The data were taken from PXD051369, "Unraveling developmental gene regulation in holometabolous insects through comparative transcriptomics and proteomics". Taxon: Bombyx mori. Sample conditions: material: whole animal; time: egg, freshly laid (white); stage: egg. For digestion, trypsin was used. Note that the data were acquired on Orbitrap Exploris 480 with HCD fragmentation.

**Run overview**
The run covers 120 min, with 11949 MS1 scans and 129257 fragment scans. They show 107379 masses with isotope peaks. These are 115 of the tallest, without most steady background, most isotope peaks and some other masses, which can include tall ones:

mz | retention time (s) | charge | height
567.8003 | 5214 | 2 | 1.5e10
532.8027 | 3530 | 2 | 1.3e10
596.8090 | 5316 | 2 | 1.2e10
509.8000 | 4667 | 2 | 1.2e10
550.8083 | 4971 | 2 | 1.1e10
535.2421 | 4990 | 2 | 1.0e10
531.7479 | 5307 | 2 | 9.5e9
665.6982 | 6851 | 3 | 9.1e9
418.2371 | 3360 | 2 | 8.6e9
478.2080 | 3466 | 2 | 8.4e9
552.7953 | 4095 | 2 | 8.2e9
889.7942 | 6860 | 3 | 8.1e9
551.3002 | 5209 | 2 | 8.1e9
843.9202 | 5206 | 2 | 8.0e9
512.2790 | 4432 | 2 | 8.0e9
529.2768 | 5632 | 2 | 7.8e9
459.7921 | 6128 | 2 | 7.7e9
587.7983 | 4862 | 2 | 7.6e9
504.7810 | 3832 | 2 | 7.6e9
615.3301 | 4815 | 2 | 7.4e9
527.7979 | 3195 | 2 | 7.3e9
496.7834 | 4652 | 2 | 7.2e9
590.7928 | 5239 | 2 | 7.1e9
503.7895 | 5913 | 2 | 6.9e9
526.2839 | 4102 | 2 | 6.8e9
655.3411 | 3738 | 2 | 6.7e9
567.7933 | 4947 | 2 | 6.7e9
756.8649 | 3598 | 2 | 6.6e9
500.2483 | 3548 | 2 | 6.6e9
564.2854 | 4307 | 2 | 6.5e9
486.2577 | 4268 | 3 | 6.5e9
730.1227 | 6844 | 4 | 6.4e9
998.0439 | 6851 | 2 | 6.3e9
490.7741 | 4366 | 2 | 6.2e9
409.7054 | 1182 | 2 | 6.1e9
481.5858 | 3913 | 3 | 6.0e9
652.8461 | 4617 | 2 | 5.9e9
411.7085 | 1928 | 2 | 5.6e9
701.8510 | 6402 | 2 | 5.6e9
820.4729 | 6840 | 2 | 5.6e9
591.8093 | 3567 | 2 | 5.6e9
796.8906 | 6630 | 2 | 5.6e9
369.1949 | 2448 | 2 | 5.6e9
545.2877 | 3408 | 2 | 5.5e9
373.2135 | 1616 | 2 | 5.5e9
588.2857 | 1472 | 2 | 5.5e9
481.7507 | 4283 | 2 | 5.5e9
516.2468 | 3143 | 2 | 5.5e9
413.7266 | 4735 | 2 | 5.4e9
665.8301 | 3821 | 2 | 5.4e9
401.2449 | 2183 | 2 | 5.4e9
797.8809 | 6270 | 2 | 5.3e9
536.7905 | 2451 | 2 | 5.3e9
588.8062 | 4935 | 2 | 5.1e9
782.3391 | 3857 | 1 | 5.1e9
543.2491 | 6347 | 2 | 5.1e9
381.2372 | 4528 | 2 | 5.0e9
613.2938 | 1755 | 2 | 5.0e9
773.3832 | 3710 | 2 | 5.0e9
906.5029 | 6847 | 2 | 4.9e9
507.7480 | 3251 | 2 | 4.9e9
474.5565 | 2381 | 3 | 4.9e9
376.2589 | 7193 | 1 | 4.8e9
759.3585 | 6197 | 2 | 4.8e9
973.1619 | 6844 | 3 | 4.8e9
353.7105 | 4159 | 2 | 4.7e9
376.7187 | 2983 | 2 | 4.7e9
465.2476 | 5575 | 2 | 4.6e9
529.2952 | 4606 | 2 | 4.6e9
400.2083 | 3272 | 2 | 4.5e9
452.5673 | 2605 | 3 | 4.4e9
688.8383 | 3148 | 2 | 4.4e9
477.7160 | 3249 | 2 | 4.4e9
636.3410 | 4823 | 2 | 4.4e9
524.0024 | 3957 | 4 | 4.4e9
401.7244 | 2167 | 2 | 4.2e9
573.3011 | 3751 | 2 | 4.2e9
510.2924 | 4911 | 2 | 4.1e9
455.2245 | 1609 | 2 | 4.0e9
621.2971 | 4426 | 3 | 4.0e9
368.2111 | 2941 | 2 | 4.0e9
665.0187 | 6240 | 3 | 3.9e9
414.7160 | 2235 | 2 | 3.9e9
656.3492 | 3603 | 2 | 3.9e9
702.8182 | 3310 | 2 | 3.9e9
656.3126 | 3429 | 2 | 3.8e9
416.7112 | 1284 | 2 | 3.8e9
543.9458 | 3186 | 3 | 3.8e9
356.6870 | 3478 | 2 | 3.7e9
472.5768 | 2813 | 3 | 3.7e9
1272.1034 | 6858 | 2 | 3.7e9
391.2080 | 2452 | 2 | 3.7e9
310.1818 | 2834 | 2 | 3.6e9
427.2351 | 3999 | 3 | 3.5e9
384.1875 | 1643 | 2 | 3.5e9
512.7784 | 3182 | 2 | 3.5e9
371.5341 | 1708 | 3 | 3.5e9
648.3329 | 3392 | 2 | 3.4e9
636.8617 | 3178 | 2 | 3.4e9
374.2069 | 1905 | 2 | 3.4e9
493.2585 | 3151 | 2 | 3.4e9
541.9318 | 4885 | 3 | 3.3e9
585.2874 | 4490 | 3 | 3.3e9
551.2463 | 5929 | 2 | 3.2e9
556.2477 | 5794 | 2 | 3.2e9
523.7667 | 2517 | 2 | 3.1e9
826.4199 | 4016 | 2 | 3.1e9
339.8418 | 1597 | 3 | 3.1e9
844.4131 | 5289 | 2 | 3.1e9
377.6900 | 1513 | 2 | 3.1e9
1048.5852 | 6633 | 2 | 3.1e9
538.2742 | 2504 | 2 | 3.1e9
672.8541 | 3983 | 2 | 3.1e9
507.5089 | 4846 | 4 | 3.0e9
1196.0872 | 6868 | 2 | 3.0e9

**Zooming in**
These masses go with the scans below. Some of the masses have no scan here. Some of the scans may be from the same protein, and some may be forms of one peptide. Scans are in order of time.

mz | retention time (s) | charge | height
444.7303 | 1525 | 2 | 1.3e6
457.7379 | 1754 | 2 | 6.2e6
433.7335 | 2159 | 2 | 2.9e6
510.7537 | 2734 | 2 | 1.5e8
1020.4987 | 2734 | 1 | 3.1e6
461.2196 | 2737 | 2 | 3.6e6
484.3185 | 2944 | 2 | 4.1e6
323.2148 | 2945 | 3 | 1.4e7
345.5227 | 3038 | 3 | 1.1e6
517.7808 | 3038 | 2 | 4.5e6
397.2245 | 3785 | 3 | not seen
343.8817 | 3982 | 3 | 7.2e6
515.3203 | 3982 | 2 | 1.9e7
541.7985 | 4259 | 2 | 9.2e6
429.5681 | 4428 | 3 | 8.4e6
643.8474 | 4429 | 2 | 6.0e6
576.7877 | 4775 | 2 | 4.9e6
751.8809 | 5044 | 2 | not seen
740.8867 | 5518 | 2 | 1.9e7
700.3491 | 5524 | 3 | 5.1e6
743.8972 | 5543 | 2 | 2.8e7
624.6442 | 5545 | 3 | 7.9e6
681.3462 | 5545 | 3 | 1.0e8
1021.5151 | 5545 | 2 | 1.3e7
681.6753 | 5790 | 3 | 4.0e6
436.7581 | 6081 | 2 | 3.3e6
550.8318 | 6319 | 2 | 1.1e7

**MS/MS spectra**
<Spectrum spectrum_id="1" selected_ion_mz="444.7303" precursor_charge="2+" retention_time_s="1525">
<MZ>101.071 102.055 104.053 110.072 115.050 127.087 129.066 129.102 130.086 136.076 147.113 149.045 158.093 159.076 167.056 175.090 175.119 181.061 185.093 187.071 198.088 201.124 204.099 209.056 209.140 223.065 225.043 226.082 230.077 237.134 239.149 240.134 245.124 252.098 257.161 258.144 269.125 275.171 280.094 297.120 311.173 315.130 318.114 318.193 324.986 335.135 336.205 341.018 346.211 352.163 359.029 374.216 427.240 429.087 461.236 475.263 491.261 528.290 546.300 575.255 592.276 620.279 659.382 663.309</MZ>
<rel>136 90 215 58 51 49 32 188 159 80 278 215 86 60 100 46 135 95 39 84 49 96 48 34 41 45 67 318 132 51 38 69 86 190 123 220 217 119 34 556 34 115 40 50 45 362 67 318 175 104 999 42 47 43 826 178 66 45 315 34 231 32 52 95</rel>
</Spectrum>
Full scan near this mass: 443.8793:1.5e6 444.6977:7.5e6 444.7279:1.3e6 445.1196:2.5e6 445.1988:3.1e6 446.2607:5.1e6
Fragment annotation: y1 +R at 175.119, y3 +QA at 374.216, y4 +T at 475.263, y5 +A at 546.300, y6 +L at 659.382, b2 +GG at 115.050, b3 +D at 230.077, y1-NH3 at 158.093, y5-H2O at 528.290, imm. Q at 101.071
Proposed sequence: GGDLATQAR
Confidence in the match: high
Close rivals: none in contention
Protein: Elongation factor 1-gamma (692391, A0A8R2DL95)

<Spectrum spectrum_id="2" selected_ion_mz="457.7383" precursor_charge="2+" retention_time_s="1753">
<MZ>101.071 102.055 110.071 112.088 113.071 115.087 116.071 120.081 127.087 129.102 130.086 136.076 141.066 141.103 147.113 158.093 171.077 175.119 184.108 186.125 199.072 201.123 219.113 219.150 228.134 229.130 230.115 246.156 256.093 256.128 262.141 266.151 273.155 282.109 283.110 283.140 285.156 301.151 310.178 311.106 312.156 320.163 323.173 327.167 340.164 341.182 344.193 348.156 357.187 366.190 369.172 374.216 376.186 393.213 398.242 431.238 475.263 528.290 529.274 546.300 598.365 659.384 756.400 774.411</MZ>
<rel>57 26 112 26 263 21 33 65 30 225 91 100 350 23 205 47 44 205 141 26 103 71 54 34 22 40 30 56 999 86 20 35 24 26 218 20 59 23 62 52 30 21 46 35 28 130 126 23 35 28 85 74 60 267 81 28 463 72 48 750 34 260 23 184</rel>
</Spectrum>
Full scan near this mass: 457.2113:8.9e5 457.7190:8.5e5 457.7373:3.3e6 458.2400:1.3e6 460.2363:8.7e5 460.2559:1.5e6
Compared with scan 1, this peptide measures about 26.02 Da heavier. Shared peaks include scan 1's y1, y3, y4, y5 and y6. Moved by the same mass: scan 1's b2 to 141.066, b3 to 256.093.
Fragment annotation: y1 +R at 175.119, y2 +A at 246.156, y3 +Q at 374.216, y4 +T at 475.263, y5 +A at 546.300, y6 +L at 659.384, y7 +D at 774.411, b2 +[Delta:H(2)C(2)]-GG at 141.066, b3 +D at 256.093, y1-NH3 at 158.093, y2-NH3 at 229.130, y3-NH3 at 357.187, y5-H2O at 528.290, y5-NH3 at 529.274, y7-H2O at 756.400, a2 at 113.071, TQ internal at 230.115, ATQ-H2O internal at 283.140, ATQ internal at 301.151, imm. Q at 101.071, imm. R-NH3 at 112.088
Proposed sequence: [Delta:H(2)C(2)]-GGDLATQAR
Confidence in the match: high
Close rivals: none in contention
Protein: Elongation factor 1-gamma (692391, A0A8R2DL95)

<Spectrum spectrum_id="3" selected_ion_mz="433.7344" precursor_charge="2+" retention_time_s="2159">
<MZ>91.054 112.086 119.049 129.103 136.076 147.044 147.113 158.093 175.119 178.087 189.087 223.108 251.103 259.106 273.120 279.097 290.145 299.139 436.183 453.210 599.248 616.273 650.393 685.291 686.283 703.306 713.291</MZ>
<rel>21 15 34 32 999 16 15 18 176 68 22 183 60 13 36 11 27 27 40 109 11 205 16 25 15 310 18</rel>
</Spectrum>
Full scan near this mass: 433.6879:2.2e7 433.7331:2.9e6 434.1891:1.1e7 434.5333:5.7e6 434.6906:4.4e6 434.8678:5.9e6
Fragment annotation: y1 +K at 147.113, y5 at 650.393, y1-H2O at 129.103, a2 at 189.087
Proposed sequence: SEDFLKK
Confidence in the match: low
Close rivals: none in contention
Protein: Elongation factor 1-gamma (692391, A0A8R2DL95), if the peptide is right

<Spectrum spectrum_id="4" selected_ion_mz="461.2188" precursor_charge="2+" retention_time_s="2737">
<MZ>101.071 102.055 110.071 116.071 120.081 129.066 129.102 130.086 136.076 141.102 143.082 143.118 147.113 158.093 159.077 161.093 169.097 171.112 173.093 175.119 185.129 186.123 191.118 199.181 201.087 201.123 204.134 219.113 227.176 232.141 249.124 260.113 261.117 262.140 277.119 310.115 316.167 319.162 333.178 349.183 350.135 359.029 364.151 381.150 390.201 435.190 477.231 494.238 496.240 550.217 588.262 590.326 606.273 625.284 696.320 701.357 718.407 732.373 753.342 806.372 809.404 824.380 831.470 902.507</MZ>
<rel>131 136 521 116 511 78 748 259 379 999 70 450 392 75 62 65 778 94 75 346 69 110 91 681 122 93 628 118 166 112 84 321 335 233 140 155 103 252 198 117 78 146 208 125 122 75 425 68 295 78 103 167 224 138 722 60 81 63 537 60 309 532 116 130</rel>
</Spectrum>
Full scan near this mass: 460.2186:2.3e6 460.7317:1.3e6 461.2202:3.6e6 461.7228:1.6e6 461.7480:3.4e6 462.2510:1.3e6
Fragment annotation: y1 +K at 147.113, y2 +G at 204.134, y3 +D at 319.162, y4 +A at 390.201, y5 +S at 477.231, y6 +E at 606.273, y7 +F at 753.342, y8 +A at 824.380, b2 +PA at 169.097, b3 +F at 316.167, y1-H2O at 129.102, y1-NH3 at 130.086, y2-H2O at 186.123, y6-H2O at 588.262, y8-H2O at 806.372, a2 at 141.102, FES internal at 364.151, AFES internal at 435.190, imm. E at 102.055, imm. F at 120.081
Proposed sequence: PAFESADGK
Confidence in the match: very high
Close rivals: none in contention
Protein: Elongation factor 1-gamma (692391, A0A8R2DL95)

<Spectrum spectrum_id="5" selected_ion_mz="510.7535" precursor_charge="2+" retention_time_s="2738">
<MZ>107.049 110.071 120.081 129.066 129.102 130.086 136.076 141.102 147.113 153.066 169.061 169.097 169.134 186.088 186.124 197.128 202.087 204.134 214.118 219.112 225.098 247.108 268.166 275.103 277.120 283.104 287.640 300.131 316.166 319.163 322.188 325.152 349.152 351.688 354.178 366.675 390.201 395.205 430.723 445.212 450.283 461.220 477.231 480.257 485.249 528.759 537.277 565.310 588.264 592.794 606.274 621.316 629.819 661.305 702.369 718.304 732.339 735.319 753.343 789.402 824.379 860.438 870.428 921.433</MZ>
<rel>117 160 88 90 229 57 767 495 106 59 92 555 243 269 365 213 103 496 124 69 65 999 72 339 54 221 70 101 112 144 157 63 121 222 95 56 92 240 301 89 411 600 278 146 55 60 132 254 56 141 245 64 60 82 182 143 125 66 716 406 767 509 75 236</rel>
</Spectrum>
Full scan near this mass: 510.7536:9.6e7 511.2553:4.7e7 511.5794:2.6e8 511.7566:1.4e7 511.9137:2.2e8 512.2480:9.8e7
Compared with scan 4, the neutral mass is about 99.07 Da heavier. The peaks in common include that scan's y1, y2, y3, y4, y5, y6, y7 and y8. Shifted by that mass: scan 4's b2 to 268.166 (b3 here).
Fragment annotation: y1 +K at 147.113, y2 +G at 204.134, y3 +D at 319.163, y4 +A at 390.201, y5 +S at 477.231, y6 +E at 606.274, y7 +F at 753.343, y8 +A at 824.379, y9 +P at 921.433, y9++ at 461.220, b2 +VP at 197.128, b3 +A at 268.166, y1-H2O at 129.102, y1-NH3 at 130.086, y2-H2O at 186.124, y6-H2O at 588.264, a2 at 169.134, PAF internal at 316.166, PAFE internal at 445.212, imm. F at 120.081
Proposed sequence: VPAFESADGK
Confidence in the match: very high
Close rivals: none in contention
Protein: Elongation factor 1-gamma (692391, A0A8R2DL95)

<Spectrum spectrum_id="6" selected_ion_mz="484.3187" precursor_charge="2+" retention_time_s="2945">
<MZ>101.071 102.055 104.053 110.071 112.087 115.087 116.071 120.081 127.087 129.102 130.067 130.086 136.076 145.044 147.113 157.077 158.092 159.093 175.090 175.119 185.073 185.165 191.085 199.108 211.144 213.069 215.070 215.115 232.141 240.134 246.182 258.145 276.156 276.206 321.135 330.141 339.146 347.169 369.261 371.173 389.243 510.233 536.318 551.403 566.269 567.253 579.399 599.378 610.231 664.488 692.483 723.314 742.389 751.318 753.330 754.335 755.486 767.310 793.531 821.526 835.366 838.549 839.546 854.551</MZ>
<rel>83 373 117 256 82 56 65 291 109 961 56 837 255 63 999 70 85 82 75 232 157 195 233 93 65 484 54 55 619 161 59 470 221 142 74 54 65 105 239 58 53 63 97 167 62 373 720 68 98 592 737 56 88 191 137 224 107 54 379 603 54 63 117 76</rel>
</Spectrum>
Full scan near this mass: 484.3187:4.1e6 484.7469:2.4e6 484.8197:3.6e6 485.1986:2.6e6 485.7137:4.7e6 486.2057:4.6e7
Fragment annotation: y1 +K at 147.113, y2 +E at 276.156, y3 +I at 389.243, y5 +PL at 599.378, y6 +R at 755.486, y7 +V at 854.551, b3 +LVR at 369.261, b5 +PL at 579.399, b6 +I at 692.483, b7 +E at 821.526, y1-H2O at 129.102, y1-NH3 at 130.086, y2-H2O at 258.145, a2 at 185.165, a5 at 551.403, a6 at 664.488, a7 at 793.531, imm. E at 102.055, imm. R-NH3 at 112.087
Proposed sequence: LVRPLIEK
Confidence in the match: very high
Close rivals: none in contention
Protein: UDP-glucuronosyltransferase (100500754, A0A8R2C8H1)

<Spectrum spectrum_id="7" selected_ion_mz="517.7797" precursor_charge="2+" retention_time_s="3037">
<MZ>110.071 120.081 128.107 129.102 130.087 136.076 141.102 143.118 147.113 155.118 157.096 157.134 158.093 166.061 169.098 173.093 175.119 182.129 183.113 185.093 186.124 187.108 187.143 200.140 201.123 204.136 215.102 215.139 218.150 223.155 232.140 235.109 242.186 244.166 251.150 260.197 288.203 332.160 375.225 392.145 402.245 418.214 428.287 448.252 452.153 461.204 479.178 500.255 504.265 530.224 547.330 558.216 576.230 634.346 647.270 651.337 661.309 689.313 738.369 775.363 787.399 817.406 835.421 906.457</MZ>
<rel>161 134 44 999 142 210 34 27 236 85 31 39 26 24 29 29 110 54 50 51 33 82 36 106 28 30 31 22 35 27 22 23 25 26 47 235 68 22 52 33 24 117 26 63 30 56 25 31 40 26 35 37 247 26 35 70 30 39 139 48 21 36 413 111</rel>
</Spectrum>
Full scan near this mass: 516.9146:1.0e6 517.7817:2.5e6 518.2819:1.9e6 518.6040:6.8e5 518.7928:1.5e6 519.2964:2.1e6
Fragment annotation: y1 +K at 147.113, y2 +L at 260.197, y3 +D at 375.225, y4 +E at 504.265, y5 +F at 651.337, y6 +S at 738.369, y7 +P at 835.421, y7++ at 418.214, y8 +A at 906.457, b2 +KA at 200.140, b7 at 775.363, y1-H2O at 129.102, y1-NH3 at 130.087, y2-H2O at 242.186, y7-H2O at 817.406, b2-H2O at 182.129, b2-NH3 at 183.113, PSF internal at 332.160, FED internal at 392.145, PSFE internal at 461.204, SFED internal at 479.178, PSFED internal at 576.230, PSFEDL internal at 689.313, imm. F at 120.081
Proposed sequence: KAPSFEDLK
Confidence in the match: very high
Close rivals: none in contention
Protein: UDP-glucuronosyltransferase (100500754, A0A8R2C8H1)

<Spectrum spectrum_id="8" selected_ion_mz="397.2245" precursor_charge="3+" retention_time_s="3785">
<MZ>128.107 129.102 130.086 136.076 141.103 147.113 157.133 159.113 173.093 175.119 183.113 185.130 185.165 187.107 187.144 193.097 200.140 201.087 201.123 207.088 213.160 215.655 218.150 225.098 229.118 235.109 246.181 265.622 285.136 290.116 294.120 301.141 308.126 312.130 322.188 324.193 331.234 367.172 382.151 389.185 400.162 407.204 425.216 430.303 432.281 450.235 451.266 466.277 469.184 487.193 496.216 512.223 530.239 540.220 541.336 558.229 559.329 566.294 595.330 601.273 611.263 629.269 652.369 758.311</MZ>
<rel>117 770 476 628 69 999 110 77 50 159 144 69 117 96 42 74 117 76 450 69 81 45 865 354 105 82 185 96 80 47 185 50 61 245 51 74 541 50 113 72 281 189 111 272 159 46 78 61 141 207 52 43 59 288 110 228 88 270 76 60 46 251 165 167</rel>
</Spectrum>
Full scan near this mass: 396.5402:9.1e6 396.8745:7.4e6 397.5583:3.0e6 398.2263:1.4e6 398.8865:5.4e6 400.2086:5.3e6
Fragment annotation: y1 +K at 147.113, y2 +V at 246.181, y4 +SV at 432.281, y6 +GY at 652.369, b2 +SH at 225.098, b3 +S at 312.130, b4 +I at 425.216, y1-H2O at 129.102, y1-NH3 at 130.086, b2-H2O at 207.088, b3-H2O at 294.120, b4-H2O at 407.204, parent++ at 595.330, GYS-H2O internal at 290.116, GYS internal at 308.126, HSIL internal at 451.266, imm. Y at 136.076
Proposed sequence: SHSILGYSVVK
Confidence in the match: very high
Close rivals: none in contention
Protein: UDP-glucuronosyltransferase (100500754, A0A8R2C8H1)
Further peaks fit a co-eluting peptide: DFHSAAEVLAK, 3+, precursor 396.54. Ions: y2 at 218.150, y3 at 331.234, b3 at 400.162, y4 at 430.303, b4 at 487.193, b5 at 558.229, b6 at 629.269, b7 at 758.311

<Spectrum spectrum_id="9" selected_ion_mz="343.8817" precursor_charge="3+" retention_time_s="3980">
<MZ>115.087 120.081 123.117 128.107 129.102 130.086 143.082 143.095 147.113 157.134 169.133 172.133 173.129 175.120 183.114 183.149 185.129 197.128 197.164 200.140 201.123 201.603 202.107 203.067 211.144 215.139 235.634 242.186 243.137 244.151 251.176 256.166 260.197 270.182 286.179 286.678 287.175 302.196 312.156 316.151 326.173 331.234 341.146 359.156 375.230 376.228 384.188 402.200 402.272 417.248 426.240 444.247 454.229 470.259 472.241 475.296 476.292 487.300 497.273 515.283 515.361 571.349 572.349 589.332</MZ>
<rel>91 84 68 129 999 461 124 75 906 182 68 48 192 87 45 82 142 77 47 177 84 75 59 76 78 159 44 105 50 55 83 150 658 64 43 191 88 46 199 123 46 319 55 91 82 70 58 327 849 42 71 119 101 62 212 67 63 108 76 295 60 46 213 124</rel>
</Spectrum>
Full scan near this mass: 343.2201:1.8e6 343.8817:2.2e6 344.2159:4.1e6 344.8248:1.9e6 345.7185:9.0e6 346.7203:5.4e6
Fragment annotation: y1 +K at 147.113, y2 +L at 260.197, y3 +A at 331.234, y4 +A at 402.272, y5 +L at 515.361, b2 +AK at 200.140, b3 +S at 287.175, b4 +D at 402.200, b4++ at 201.603, b5 +L at 515.283, y1-H2O at 129.102, y1-NH3 at 130.086, y2-H2O at 242.186, b2-NH3 at 183.114, b4-H2O at 384.188, b5-H2O at 497.273, AA-CO internal at 115.087, AA internal at 143.082, LA-CO internal at 157.134, LA internal at 185.129, SD internal at 203.067, LAA internal at 256.166, SDL internal at 316.151, KSDL internal at 444.247
Proposed sequence: AKSDLLAALK
Confidence in the match: very high
Close rivals: none in contention
Protein: Elongation factor 1-gamma (692391, A0A8R2DL95)

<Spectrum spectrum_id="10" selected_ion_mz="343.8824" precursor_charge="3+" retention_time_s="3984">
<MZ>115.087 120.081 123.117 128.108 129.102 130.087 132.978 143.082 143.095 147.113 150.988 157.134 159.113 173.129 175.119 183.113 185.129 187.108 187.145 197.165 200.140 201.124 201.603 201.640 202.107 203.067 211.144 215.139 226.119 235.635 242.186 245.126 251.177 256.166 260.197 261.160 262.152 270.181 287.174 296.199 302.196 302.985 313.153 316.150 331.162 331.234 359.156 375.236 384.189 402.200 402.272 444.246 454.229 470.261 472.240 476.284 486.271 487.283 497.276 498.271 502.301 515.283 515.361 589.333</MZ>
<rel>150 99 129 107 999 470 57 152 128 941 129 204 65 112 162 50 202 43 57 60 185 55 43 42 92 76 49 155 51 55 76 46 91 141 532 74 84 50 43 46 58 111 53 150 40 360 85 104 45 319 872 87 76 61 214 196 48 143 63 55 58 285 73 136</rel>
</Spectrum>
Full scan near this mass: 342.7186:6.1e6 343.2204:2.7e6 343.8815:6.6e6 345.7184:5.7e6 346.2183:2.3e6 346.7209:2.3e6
The same precursor as scan 9 and at about the same time. The peaks in common include that scan's b4, b4++, b5, y1, y2, y3, y4 and y5.
Fragment annotation: y1 +K at 147.113, y2 +L at 260.197, y3 +A at 331.234, y4 +A at 402.272, y4++ at 201.640, y5 +L at 515.361, b2 +AK at 200.140, b3 +S at 287.174, b4 +D at 402.200, b4++ at 201.603, b5 +L at 515.283, y1-H2O at 129.102, y1-NH3 at 130.087, y2-H2O at 242.186, b2-NH3 at 183.113, b4-H2O at 384.189, b5-H2O at 497.276, AA-CO internal at 115.087, AA internal at 143.082, LA-CO internal at 157.134, LA internal at 185.129, SD internal at 203.067, LAA internal at 256.166, KSD-H2O internal at 313.153, SDL internal at 316.150, KSD internal at 331.162, KSDL internal at 444.246
Proposed sequence: AKSDLLAALK
Confidence in the match: very high
Close rivals: none in contention
Protein: Elongation factor 1-gamma (692391, A0A8R2DL95)

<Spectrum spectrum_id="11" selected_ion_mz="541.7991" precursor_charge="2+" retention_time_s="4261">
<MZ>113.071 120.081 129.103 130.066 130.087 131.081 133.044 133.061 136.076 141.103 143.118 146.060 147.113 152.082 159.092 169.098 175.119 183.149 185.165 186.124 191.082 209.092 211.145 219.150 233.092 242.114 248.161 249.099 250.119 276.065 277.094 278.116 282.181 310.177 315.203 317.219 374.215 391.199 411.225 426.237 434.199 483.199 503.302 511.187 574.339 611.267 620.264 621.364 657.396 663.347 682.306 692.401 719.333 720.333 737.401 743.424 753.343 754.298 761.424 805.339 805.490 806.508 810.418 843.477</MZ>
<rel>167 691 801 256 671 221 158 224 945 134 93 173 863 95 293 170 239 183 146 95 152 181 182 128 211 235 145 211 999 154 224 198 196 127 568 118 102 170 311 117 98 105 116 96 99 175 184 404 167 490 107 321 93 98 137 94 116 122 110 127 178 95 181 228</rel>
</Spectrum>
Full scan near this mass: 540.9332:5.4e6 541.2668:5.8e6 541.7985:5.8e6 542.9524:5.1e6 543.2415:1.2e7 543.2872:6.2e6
Fragment annotation: y1 +K at 147.113, y2 +T at 248.161, y3 +Y at 411.225, y5 +PI at 621.364, y6 +A at 692.401, y7 +L at 805.490, b2 +NY at 278.116, b3 +L at 391.199, y1-H2O at 129.103, y1-NH3 at 130.087, a2 at 250.119, LAP internal at 282.181, imm. Y at 136.076
Proposed sequence: NYLAPIYTK
Confidence in the match: very high
Close rivals: none in contention
Protein: ascorbate ferrireductase (transmembrane) (A0A8R1WNE7)

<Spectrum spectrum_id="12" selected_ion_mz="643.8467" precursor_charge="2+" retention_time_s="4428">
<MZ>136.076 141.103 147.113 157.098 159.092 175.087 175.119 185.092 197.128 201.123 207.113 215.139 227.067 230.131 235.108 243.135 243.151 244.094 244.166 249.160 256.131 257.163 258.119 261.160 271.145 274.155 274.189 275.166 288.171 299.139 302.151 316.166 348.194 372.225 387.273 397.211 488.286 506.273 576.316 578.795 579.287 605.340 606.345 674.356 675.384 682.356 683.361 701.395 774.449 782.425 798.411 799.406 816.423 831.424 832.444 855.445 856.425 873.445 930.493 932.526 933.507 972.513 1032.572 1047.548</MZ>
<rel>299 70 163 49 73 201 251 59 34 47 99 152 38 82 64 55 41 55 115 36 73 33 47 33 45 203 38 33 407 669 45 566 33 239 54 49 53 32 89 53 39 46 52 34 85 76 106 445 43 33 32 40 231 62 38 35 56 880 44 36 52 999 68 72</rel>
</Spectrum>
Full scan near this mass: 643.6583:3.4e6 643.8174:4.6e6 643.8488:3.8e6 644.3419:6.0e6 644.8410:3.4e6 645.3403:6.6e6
Fragment annotation: y1 +K at 147.113, y5 at 682.356, b2 +SP at 185.092, b3 +A at 256.131, b5 +LH at 506.273, b6 +V at 605.340, y2-H2O at 257.163, a2 at 157.098, imm. Y at 136.076
Proposed sequence: SPALHVPFYQK
Confidence in the match: high
Close rivals: none in contention
Protein: UDP-glucuronosyltransferase (100500754, A0A8R2C8H1)

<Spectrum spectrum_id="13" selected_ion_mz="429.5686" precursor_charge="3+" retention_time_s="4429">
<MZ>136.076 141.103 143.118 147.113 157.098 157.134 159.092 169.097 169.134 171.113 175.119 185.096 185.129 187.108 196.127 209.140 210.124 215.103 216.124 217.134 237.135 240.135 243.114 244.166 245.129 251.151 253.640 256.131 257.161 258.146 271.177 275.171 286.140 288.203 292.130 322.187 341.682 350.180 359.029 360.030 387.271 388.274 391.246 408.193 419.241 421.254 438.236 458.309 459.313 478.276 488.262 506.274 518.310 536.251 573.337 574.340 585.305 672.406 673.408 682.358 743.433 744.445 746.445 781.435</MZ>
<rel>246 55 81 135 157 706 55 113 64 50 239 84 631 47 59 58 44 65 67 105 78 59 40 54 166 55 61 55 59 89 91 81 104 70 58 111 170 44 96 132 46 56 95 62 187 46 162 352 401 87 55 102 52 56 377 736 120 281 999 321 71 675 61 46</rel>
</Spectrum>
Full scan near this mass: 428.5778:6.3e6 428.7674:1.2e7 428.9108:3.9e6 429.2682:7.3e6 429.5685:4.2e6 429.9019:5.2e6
Same neutral mass as scan 12, in a different charge state and at about the same time. The peaks in common include scan 12's b3, b5, y1 and y5.
Fragment annotation: y1 +K at 147.113, y2 +Q at 275.171, y3 +Y at 438.236, y4 +F at 585.305, y5 +P at 682.358, y5++ at 341.682, y6 +V at 781.435, b3 +SPA at 256.131, b5 +LH at 506.274, b5++ at 253.640, y2-H2O at 257.161, y2-NH3 at 258.146, b5-H2O at 488.262, a2 at 157.098, a5 at 478.276, imm. Y at 136.076
Proposed sequence: SPALHVPFYQK
Confidence in the match: very high
Close rivals: none in contention
Protein: UDP-glucuronosyltransferase (100500754, A0A8R2C8H1)

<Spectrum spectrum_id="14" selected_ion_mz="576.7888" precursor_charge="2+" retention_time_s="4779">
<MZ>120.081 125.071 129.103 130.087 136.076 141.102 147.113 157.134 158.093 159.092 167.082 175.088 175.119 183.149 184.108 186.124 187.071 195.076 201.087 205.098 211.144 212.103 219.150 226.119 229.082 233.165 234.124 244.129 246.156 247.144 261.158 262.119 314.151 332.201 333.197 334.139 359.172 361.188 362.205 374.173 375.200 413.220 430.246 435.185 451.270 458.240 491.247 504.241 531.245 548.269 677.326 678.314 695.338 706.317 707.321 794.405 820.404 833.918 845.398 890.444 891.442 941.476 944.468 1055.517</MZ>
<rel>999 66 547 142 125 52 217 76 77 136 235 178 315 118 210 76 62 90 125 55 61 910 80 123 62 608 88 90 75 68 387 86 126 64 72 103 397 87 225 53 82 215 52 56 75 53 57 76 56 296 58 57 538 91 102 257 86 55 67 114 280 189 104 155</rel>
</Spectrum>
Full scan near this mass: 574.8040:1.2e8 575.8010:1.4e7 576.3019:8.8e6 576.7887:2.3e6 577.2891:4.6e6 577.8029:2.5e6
Fragment annotation: y1 +K at 147.113, y2 +N at 261.158, y3 +T at 362.205, y4 +E at 491.247, y5 +G at 548.269, y6 +F at 695.338, y7 +V at 794.405, y8 +F at 941.476, y9 +N at 1055.517, b2 +PN at 212.103, b3 +F at 359.172, b4 +V at 458.240, y1-H2O at 129.103, y1-NH3 at 130.087, y2-NH3 at 244.129, y5-NH3 at 531.245, y6-H2O at 677.326, y6-NH3 at 678.314, b2-NH3 at 195.076, a2 at 184.108, a4 at 430.246, GE internal at 187.071, FG internal at 205.098, FV-CO internal at 219.150, NF-CO internal at 234.124, FV internal at 247.144, NF internal at 262.119, FGE internal at 334.139, NFV internal at 361.188, FGET internal at 435.185, imm. F at 120.081
Proposed sequence: PNFVFGETNK
Confidence in the match: very high
Close rivals: none in contention
Protein: Elongation factor 1-gamma (692391, A0A8R2DL95)

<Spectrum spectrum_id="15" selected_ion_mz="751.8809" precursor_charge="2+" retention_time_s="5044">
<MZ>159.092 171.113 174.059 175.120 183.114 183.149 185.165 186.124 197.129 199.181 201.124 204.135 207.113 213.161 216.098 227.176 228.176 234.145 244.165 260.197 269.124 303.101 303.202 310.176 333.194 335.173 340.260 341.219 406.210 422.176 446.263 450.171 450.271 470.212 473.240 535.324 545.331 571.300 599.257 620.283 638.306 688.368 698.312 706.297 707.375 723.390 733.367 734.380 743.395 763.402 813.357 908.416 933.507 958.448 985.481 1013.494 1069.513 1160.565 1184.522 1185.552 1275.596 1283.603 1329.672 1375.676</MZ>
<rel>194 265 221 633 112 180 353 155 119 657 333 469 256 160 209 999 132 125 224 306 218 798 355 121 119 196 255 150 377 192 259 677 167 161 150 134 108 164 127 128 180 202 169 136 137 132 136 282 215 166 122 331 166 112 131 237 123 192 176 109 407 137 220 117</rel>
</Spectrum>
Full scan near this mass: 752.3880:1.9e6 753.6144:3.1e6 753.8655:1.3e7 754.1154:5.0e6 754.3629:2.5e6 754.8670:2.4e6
Fragment annotation: y2 +LK at 260.197, y4 +GE at 446.263, y5 +V at 545.331, y7 +SM at 763.402, y9 +SY at 1013.494, y10 +F at 1160.565, y11 +D at 1275.596, y11++ at 638.306, b8 at 958.448, b4-NH3 at 473.240
Proposed sequence: KVDFSYSMVGELK
Confidence in the match: high
Close rivals: none in contention
Protein: UDP-glucuronosyltransferase (100500754, A0A8R2C8H1)

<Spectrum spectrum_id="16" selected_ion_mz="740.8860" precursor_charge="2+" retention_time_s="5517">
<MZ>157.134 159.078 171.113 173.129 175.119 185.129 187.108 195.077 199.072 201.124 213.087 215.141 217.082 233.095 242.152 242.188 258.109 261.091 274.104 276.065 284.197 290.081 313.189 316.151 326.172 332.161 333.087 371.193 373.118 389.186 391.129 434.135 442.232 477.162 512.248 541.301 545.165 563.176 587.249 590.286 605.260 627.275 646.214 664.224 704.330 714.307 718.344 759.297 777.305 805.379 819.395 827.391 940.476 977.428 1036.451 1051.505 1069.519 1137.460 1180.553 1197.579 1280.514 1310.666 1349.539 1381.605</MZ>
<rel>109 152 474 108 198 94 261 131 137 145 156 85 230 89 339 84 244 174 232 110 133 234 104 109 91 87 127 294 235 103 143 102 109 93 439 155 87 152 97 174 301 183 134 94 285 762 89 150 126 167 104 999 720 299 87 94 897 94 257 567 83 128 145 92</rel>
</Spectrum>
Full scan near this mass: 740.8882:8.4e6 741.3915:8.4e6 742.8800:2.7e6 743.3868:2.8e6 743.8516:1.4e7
Fragment annotation: y1 +R at 175.119, y4 +SSY at 512.248, y5 +D at 627.275, y6 +S at 714.307, y7 +L at 827.391, y8 +I at 940.476, y9 +E at 1069.519, y10 +Q at 1197.579, y11 +I at 1310.666, b2 +VA at 171.113, b3 +I at 284.197, b5 +QE at 541.301, y9-H2O at 1051.505, y10-NH3 at 1180.553, y10-H2O++ at 590.286, AI-CO internal at 157.134, LS-CO internal at 173.129, AI internal at 185.129, LS internal at 201.124, IQ internal at 242.152, QE internal at 258.109, AIQ internal at 313.189, LSD internal at 316.151, IQE internal at 371.193, AIQE internal at 442.232
Proposed sequence: VAIQEILSDSSYR
Confidence in the match: very high
Close rivals: none in contention
Protein: UDP-glucuronosyltransferase (100500754, A0A8R2C8H1)

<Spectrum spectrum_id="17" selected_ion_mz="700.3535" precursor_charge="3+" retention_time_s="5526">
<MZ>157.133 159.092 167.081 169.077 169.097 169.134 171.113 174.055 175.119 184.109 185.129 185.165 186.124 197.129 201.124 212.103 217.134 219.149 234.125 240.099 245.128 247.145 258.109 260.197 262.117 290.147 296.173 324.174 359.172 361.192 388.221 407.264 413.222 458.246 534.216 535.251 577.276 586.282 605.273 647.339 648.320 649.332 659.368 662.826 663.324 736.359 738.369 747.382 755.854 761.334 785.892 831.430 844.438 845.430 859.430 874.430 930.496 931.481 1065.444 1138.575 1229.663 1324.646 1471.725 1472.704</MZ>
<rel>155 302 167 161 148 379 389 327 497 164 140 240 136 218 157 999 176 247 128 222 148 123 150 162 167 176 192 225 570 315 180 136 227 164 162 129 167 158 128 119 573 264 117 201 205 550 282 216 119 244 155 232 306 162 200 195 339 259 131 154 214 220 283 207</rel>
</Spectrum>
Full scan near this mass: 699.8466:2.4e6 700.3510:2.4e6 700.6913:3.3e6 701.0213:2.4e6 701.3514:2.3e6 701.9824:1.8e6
Fragment annotation: y2 +LK at 260.197, y3 +F at 407.264, y6 +SED at 738.369, y9 +TNK[Carbamidomethyl] at 1138.575, y11 +GE at 1324.646, y11++ at 662.826, y12++ +F at 736.359, y13++ +V at 785.892, y14++ +F at 859.430, b2 +VA at 171.113, y11++ 13C at 663.324
Proposed sequence: VAPNFVFGETNK[Carbamidomethyl]SEDFLK
Confidence in the match: moderate
Close rivals: none in contention
Protein: Elongation factor 1-gamma (692391, A0A8R2DL95), if the peptide is right

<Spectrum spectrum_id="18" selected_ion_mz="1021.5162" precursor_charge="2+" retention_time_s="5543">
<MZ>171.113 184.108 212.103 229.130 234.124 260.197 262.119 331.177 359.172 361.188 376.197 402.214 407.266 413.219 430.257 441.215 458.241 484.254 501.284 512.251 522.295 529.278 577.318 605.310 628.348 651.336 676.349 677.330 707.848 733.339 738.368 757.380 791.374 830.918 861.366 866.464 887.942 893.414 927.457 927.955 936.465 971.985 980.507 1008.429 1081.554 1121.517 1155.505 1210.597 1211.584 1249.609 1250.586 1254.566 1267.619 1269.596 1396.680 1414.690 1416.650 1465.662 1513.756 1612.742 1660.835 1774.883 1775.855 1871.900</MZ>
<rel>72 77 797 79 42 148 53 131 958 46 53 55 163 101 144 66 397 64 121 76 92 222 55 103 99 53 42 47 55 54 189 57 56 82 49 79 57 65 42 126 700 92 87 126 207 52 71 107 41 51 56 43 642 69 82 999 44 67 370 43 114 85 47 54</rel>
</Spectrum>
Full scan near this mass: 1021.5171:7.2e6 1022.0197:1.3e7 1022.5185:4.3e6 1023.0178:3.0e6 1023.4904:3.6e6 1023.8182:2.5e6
Fragment annotation: y2 +LK at 260.197, y3 +F at 407.266, y4 +D at 522.295, y5 +E at 651.336, y6 +S at 738.368, y7 +K at 866.464, y8 +N at 980.507, y9 +T at 1081.554, y10 +E at 1210.597, y11 +G at 1267.619, y12 +F at 1414.690, y12++ at 707.848, y13 +V at 1513.756, y13++ at 757.380, y14 +F at 1660.835, y14++ at 830.918, y15 +N at 1774.883, y15++ at 887.942, y16++ +P at 936.465, y17++ +A at 971.985, b2 +VA at 171.113, b5 +PNF at 529.278, b6 +V at 628.348, y11-H2O at 1249.609, y11-NH3 at 1250.586, y12-H2O at 1396.680, y16-H2O++ at 927.457, y16-NH3++ at 927.955, b5-NH3 at 512.251, a5 at 501.284, PN-CO internal at 184.108, PN internal at 212.103, NF-CO internal at 234.124, NF internal at 262.119, PNF internal at 359.172, NFV internal at 361.188, PNFV internal at 458.241, PNFVF internal at 605.310
Proposed sequence: VAPNFVFGETNKSEDFLK
Confidence in the match: very high
Close rivals: none in contention
Protein: Elongation factor 1-gamma (692391, A0A8R2DL95)

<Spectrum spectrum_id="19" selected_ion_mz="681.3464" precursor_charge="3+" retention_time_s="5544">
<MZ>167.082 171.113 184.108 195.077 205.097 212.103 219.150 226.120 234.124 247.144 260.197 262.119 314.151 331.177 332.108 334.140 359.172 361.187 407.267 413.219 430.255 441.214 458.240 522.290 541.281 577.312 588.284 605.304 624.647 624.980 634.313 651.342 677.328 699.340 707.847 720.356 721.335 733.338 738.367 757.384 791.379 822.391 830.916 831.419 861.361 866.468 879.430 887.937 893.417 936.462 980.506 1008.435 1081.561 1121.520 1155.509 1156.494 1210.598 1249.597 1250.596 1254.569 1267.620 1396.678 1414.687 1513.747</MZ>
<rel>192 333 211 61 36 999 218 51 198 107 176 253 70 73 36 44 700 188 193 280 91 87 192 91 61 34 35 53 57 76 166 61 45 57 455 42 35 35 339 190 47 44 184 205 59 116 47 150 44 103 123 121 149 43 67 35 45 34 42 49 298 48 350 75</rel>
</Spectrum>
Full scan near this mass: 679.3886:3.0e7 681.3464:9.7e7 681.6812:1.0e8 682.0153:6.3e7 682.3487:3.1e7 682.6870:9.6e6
The same neutral mass as scan 18, in a different charge state and at about the same time. The peaks in common include scan 18's y11, y12, y12++, y13, y13++, y14++, y15++ and y16++.
Fragment annotation: y2 +LK at 260.197, y3 +F at 407.267, y4 +D at 522.290, y5 +E at 651.342, y6 +S at 738.367, y7 +K at 866.468, y8 +N at 980.506, y9 +T at 1081.561, y9++ at 541.281, y10 +E at 1210.598, y11 +G at 1267.620, y11++ at 634.313, y12 +F at 1414.687, y12++ at 707.847, y13 +V at 1513.747, y13++ at 757.384, y14++ +F at 830.916, y15++ +N at 887.937, y16++ +P at 936.462, y16+++ at 624.647, b2 +VA at 171.113, y6-H2O at 720.356, y6-NH3 at 721.335, y11-NH3 at 1250.596, y12-H2O at 1396.678, y12-NH3++ at 699.340, y15-NH3++ at 879.430, PN-CO internal at 184.108, FG internal at 205.097, PN internal at 212.103, FV-CO internal at 219.150, NF-CO internal at 234.124, FV internal at 247.144, NF internal at 262.119, SED internal at 332.108, FGE internal at 334.140, PNF internal at 359.172, NFV internal at 361.187, PNFV internal at 458.240, y16+++ 13C at 624.980, y14++ 13C at 831.419
Proposed sequence: VAPNFVFGETNKSEDFLK
Confidence in the match: very high
Close rivals: none in contention
Protein: Elongation factor 1-gamma (692391, A0A8R2DL95)

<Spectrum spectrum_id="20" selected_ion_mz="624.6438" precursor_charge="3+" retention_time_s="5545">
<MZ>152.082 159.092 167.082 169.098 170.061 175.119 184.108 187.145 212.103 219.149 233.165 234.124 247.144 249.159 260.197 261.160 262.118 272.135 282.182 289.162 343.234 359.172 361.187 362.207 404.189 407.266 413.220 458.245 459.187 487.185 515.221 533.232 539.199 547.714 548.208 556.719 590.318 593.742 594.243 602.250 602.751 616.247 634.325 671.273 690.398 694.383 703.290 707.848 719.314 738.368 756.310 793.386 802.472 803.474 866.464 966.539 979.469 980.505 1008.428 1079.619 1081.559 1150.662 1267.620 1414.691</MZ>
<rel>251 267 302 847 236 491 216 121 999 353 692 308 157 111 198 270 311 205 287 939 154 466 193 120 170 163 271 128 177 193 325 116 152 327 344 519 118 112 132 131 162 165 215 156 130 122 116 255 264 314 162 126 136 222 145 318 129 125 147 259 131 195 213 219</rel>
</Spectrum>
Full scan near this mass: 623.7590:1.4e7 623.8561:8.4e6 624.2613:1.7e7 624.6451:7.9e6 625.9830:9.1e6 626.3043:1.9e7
Against scan 19, the neutral mass is about 170.11 Da lighter. The two peak together, so the shorter may have broken off the longer in the ion source. The peaks in common include scan 19's y3, y6, y7, y8, y9, y11, y12 and y12++.
Fragment annotation: y2 +LK at 260.197, y3 +F at 407.266, y6 +SED at 738.368, y7 +K at 866.464, y8 +N at 980.505, y9 +T at 1081.559, y11 +GE at 1267.620, y12 +F at 1414.691, y12++ at 707.848, b2 +PN at 212.103, b3 +F at 359.172, b4 +V at 458.245, a2 at 184.108, NFV internal at 361.187
Proposed sequence: PNFVFGETNKSEDFLK
Confidence in the match: very high
Close rivals: none in contention
Protein: Elongation factor 1-gamma (692391, A0A8R2DL95)

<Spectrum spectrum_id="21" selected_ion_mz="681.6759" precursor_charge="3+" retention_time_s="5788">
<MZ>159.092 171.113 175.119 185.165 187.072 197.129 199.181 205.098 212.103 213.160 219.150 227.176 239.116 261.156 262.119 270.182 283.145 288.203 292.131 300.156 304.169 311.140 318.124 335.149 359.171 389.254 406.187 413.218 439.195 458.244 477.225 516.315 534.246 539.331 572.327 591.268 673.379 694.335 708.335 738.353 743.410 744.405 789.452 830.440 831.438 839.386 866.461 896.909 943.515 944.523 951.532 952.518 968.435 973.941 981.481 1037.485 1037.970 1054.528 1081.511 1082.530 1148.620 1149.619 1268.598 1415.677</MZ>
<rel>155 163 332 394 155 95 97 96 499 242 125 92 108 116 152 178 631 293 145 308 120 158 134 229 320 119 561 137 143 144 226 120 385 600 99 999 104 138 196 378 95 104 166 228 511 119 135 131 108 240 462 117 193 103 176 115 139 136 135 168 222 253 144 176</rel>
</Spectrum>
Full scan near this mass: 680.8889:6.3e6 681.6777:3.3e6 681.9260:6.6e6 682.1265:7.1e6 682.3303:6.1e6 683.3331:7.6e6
Relative to scan 18, the neutral mass is about 0.99 Da heavier. Recurring here: scan 18's b2, y6 and y7. Moved by the same mass, divided by the ion's charge: that scan's y8 to 981.481, y9 to 1082.530, y11 to 1268.598, y12 to 1415.677, y12++ to 708.335.
Fragment annotation: y6 at 738.353, y7 +K at 866.461, y8 +N[Deamidated] at 981.481, y9 +T at 1082.530, y11 +GE at 1268.598, y12 +F at 1415.677, y12++ at 708.335, b2 +VA at 171.113, y3-H2O at 389.254
Proposed sequence: VAPNFVFGETN[Deamidated]KSEDFLK
Confidence in the match: high
Close rivals: none in contention
Protein: Elongation factor 1-gamma (692391, A0A8R2DL95)

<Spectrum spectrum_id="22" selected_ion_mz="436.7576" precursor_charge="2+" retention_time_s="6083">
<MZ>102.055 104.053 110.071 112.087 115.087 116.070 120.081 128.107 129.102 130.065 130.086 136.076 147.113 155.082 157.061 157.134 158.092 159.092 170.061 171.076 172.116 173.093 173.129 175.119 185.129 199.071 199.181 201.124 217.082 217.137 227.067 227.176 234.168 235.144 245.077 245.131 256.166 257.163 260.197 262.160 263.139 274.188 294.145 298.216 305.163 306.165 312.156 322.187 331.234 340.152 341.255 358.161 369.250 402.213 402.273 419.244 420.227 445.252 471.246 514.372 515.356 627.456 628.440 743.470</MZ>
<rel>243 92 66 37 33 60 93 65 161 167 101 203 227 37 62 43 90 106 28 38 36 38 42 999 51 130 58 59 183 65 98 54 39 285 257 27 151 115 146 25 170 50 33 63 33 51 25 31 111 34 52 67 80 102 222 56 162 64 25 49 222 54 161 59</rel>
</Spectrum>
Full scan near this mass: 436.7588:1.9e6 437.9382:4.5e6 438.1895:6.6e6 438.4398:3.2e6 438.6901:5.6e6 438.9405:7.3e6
Relative to scan 9, the neutral mass is about 157.12 Da lighter. The peaks in common include that scan's y1, y2, y3, y4 and y5. Shifted by that mass: scan 9's b4 to 245.077 (b2 here), b5 to 358.161 (b3 here).
Fragment annotation: y1 +K at 147.113, y2 +L at 260.197, y3 +A at 331.234, y4 +A at 402.273, y5 +L at 515.356, y6 +L at 628.440, y7 +D at 743.470, b2 +[Acetyl]-SD at 245.077, b3 +L at 358.161, b4 +L at 471.246, y1-H2O at 129.102, y1-NH3 at 130.086, b2-H2O at 227.067, b3-H2O at 340.152, a1 at 102.055, a2 at 217.082, LAA internal at 256.166, LLA internal at 298.216, LLAA internal at 369.250
Proposed sequence: [Acetyl]-SDLLAALK
Confidence in the match: high
Close rivals: none in contention
Protein: Elongation factor 1-gamma (692391, A0A8R2DL95)

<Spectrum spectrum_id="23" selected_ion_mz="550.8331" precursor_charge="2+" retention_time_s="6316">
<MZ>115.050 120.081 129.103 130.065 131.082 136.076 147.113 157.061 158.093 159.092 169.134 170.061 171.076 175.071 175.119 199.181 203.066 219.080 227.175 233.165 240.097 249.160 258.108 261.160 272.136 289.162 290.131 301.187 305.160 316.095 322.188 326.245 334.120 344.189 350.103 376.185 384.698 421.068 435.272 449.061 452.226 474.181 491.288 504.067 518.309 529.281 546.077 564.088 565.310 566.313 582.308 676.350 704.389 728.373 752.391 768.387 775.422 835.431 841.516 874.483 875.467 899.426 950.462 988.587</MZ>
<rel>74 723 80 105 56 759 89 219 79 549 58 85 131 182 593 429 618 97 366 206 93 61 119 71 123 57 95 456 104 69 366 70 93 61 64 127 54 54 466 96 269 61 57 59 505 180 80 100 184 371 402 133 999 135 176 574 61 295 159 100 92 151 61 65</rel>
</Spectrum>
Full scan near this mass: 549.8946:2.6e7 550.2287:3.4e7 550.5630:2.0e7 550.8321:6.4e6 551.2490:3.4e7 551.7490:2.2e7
Fragment annotation: y1 +K at 147.113, y3 +PG at 301.187, y5 +PM at 529.281, y6 +F at 676.350, y7 +V at 775.422, y8 +V at 874.483, b2 +IL at 227.175, b3 +V at 326.245, y1-H2O at 129.103, a2 at 199.181, imm. F at 120.081
Proposed sequence: ILVVFPMPGK
Confidence in the match: very high
Close rivals: none in contention
Protein: UDP-glucuronosyltransferase (100500754, A0A8R2C8H1)
Further peaks fit a co-eluting peptide: SDM[Oxidation]WMIFR, 2+, precursor 551.25. Ions: y1 at 175.119, b2 at 203.066, y2 at 322.188, b3 at 350.103, y3 at 435.272, y4 at 566.313, y5 at 752.391, y6 at 899.426

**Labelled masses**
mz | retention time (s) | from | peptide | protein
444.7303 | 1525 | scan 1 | GGDLATQAR | Elongation factor 1-gamma (A0A8R2DL95)
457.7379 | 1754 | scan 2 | [Delta:H(2)C(2)]-GGDLATQAR | Elongation factor 1-gamma (A0A8R2DL95)
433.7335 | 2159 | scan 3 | SEDFLKK (only a guess) | Elongation factor 1-gamma (A0A8R2DL95), if the peptide is right
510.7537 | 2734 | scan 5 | VPAFESADGK | Elongation factor 1-gamma (A0A8R2DL95)
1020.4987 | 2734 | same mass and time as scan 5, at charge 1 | VPAFESADGK | Elongation factor 1-gamma (A0A8R2DL95)
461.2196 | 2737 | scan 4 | PAFESADGK | Elongation factor 1-gamma (A0A8R2DL95)
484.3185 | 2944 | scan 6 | LVRPLIEK | UDP-glucuronosyltransferase (A0A8R2C8H1)
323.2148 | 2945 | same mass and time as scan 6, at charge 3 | LVRPLIEK | UDP-glucuronosyltransferase (A0A8R2C8H1)
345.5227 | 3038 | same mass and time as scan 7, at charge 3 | KAPSFEDLK | UDP-glucuronosyltransferase (A0A8R2C8H1)
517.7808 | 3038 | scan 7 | KAPSFEDLK | UDP-glucuronosyltransferase (A0A8R2C8H1)
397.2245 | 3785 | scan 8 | SHSILGYSVVK | UDP-glucuronosyltransferase (A0A8R2C8H1)
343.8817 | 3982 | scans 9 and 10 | AKSDLLAALK | Elongation factor 1-gamma (A0A8R2DL95)
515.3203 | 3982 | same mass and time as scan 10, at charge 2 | AKSDLLAALK | Elongation factor 1-gamma (A0A8R2DL95)
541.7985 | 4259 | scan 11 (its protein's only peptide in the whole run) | NYLAPIYTK | ascorbate ferrireductase (transmembrane) (A0A8R1WNE7) (rests on one peptide)
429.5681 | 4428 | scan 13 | SPALHVPFYQK | UDP-glucuronosyltransferase (A0A8R2C8H1)
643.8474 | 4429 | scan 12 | SPALHVPFYQK | UDP-glucuronosyltransferase (A0A8R2C8H1)
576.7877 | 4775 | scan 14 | PNFVFGETNK | Elongation factor 1-gamma (A0A8R2DL95)
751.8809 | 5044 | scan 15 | KVDFSYSMVGELK | UDP-glucuronosyltransferase (A0A8R2C8H1)
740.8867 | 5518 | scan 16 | VAIQEILSDSSYR | UDP-glucuronosyltransferase (A0A8R2C8H1)
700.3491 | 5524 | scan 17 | VAPNFVFGETNK[Carbamidomethyl]SEDFLK (uncertain) | Elongation factor 1-gamma (A0A8R2DL95), if the peptide is right
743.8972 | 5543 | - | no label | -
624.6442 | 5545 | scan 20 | PNFVFGETNKSEDFLK | Elongation factor 1-gamma (A0A8R2DL95)
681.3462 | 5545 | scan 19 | VAPNFVFGETNKSEDFLK | Elongation factor 1-gamma (A0A8R2DL95)
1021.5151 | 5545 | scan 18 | VAPNFVFGETNKSEDFLK | Elongation factor 1-gamma (A0A8R2DL95)
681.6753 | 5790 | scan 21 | VAPNFVFGETN[Deamidated]KSEDFLK | Elongation factor 1-gamma (A0A8R2DL95)
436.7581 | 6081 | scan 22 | [Acetyl]-SDLLAALK | Elongation factor 1-gamma (A0A8R2DL95)
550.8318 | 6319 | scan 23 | ILVVFPMPGK | UDP-glucuronosyltransferase (A0A8R2C8H1)

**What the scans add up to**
- Scans 1, 2, 4, 5, 9, 10, 14, 18, 19, 20, 21 and 22: 8 peptides of Elongation factor 1-gamma (692391, A0A8R2DL95). These scans cover residues 76-93, 100-109, 129-137 and 174-183 of its 468 residues. Scans 3 and 17 may belong here too.
- Scans 6, 7, 8, 12, 13, 15, 16 and 23: 7 peptides of UDP-glucuronosyltransferase (100500754, A0A8R2C8H1). These scans cover residues 32-52, 230-237, 241-249, 414-439 and 478-488 of its 531 residues.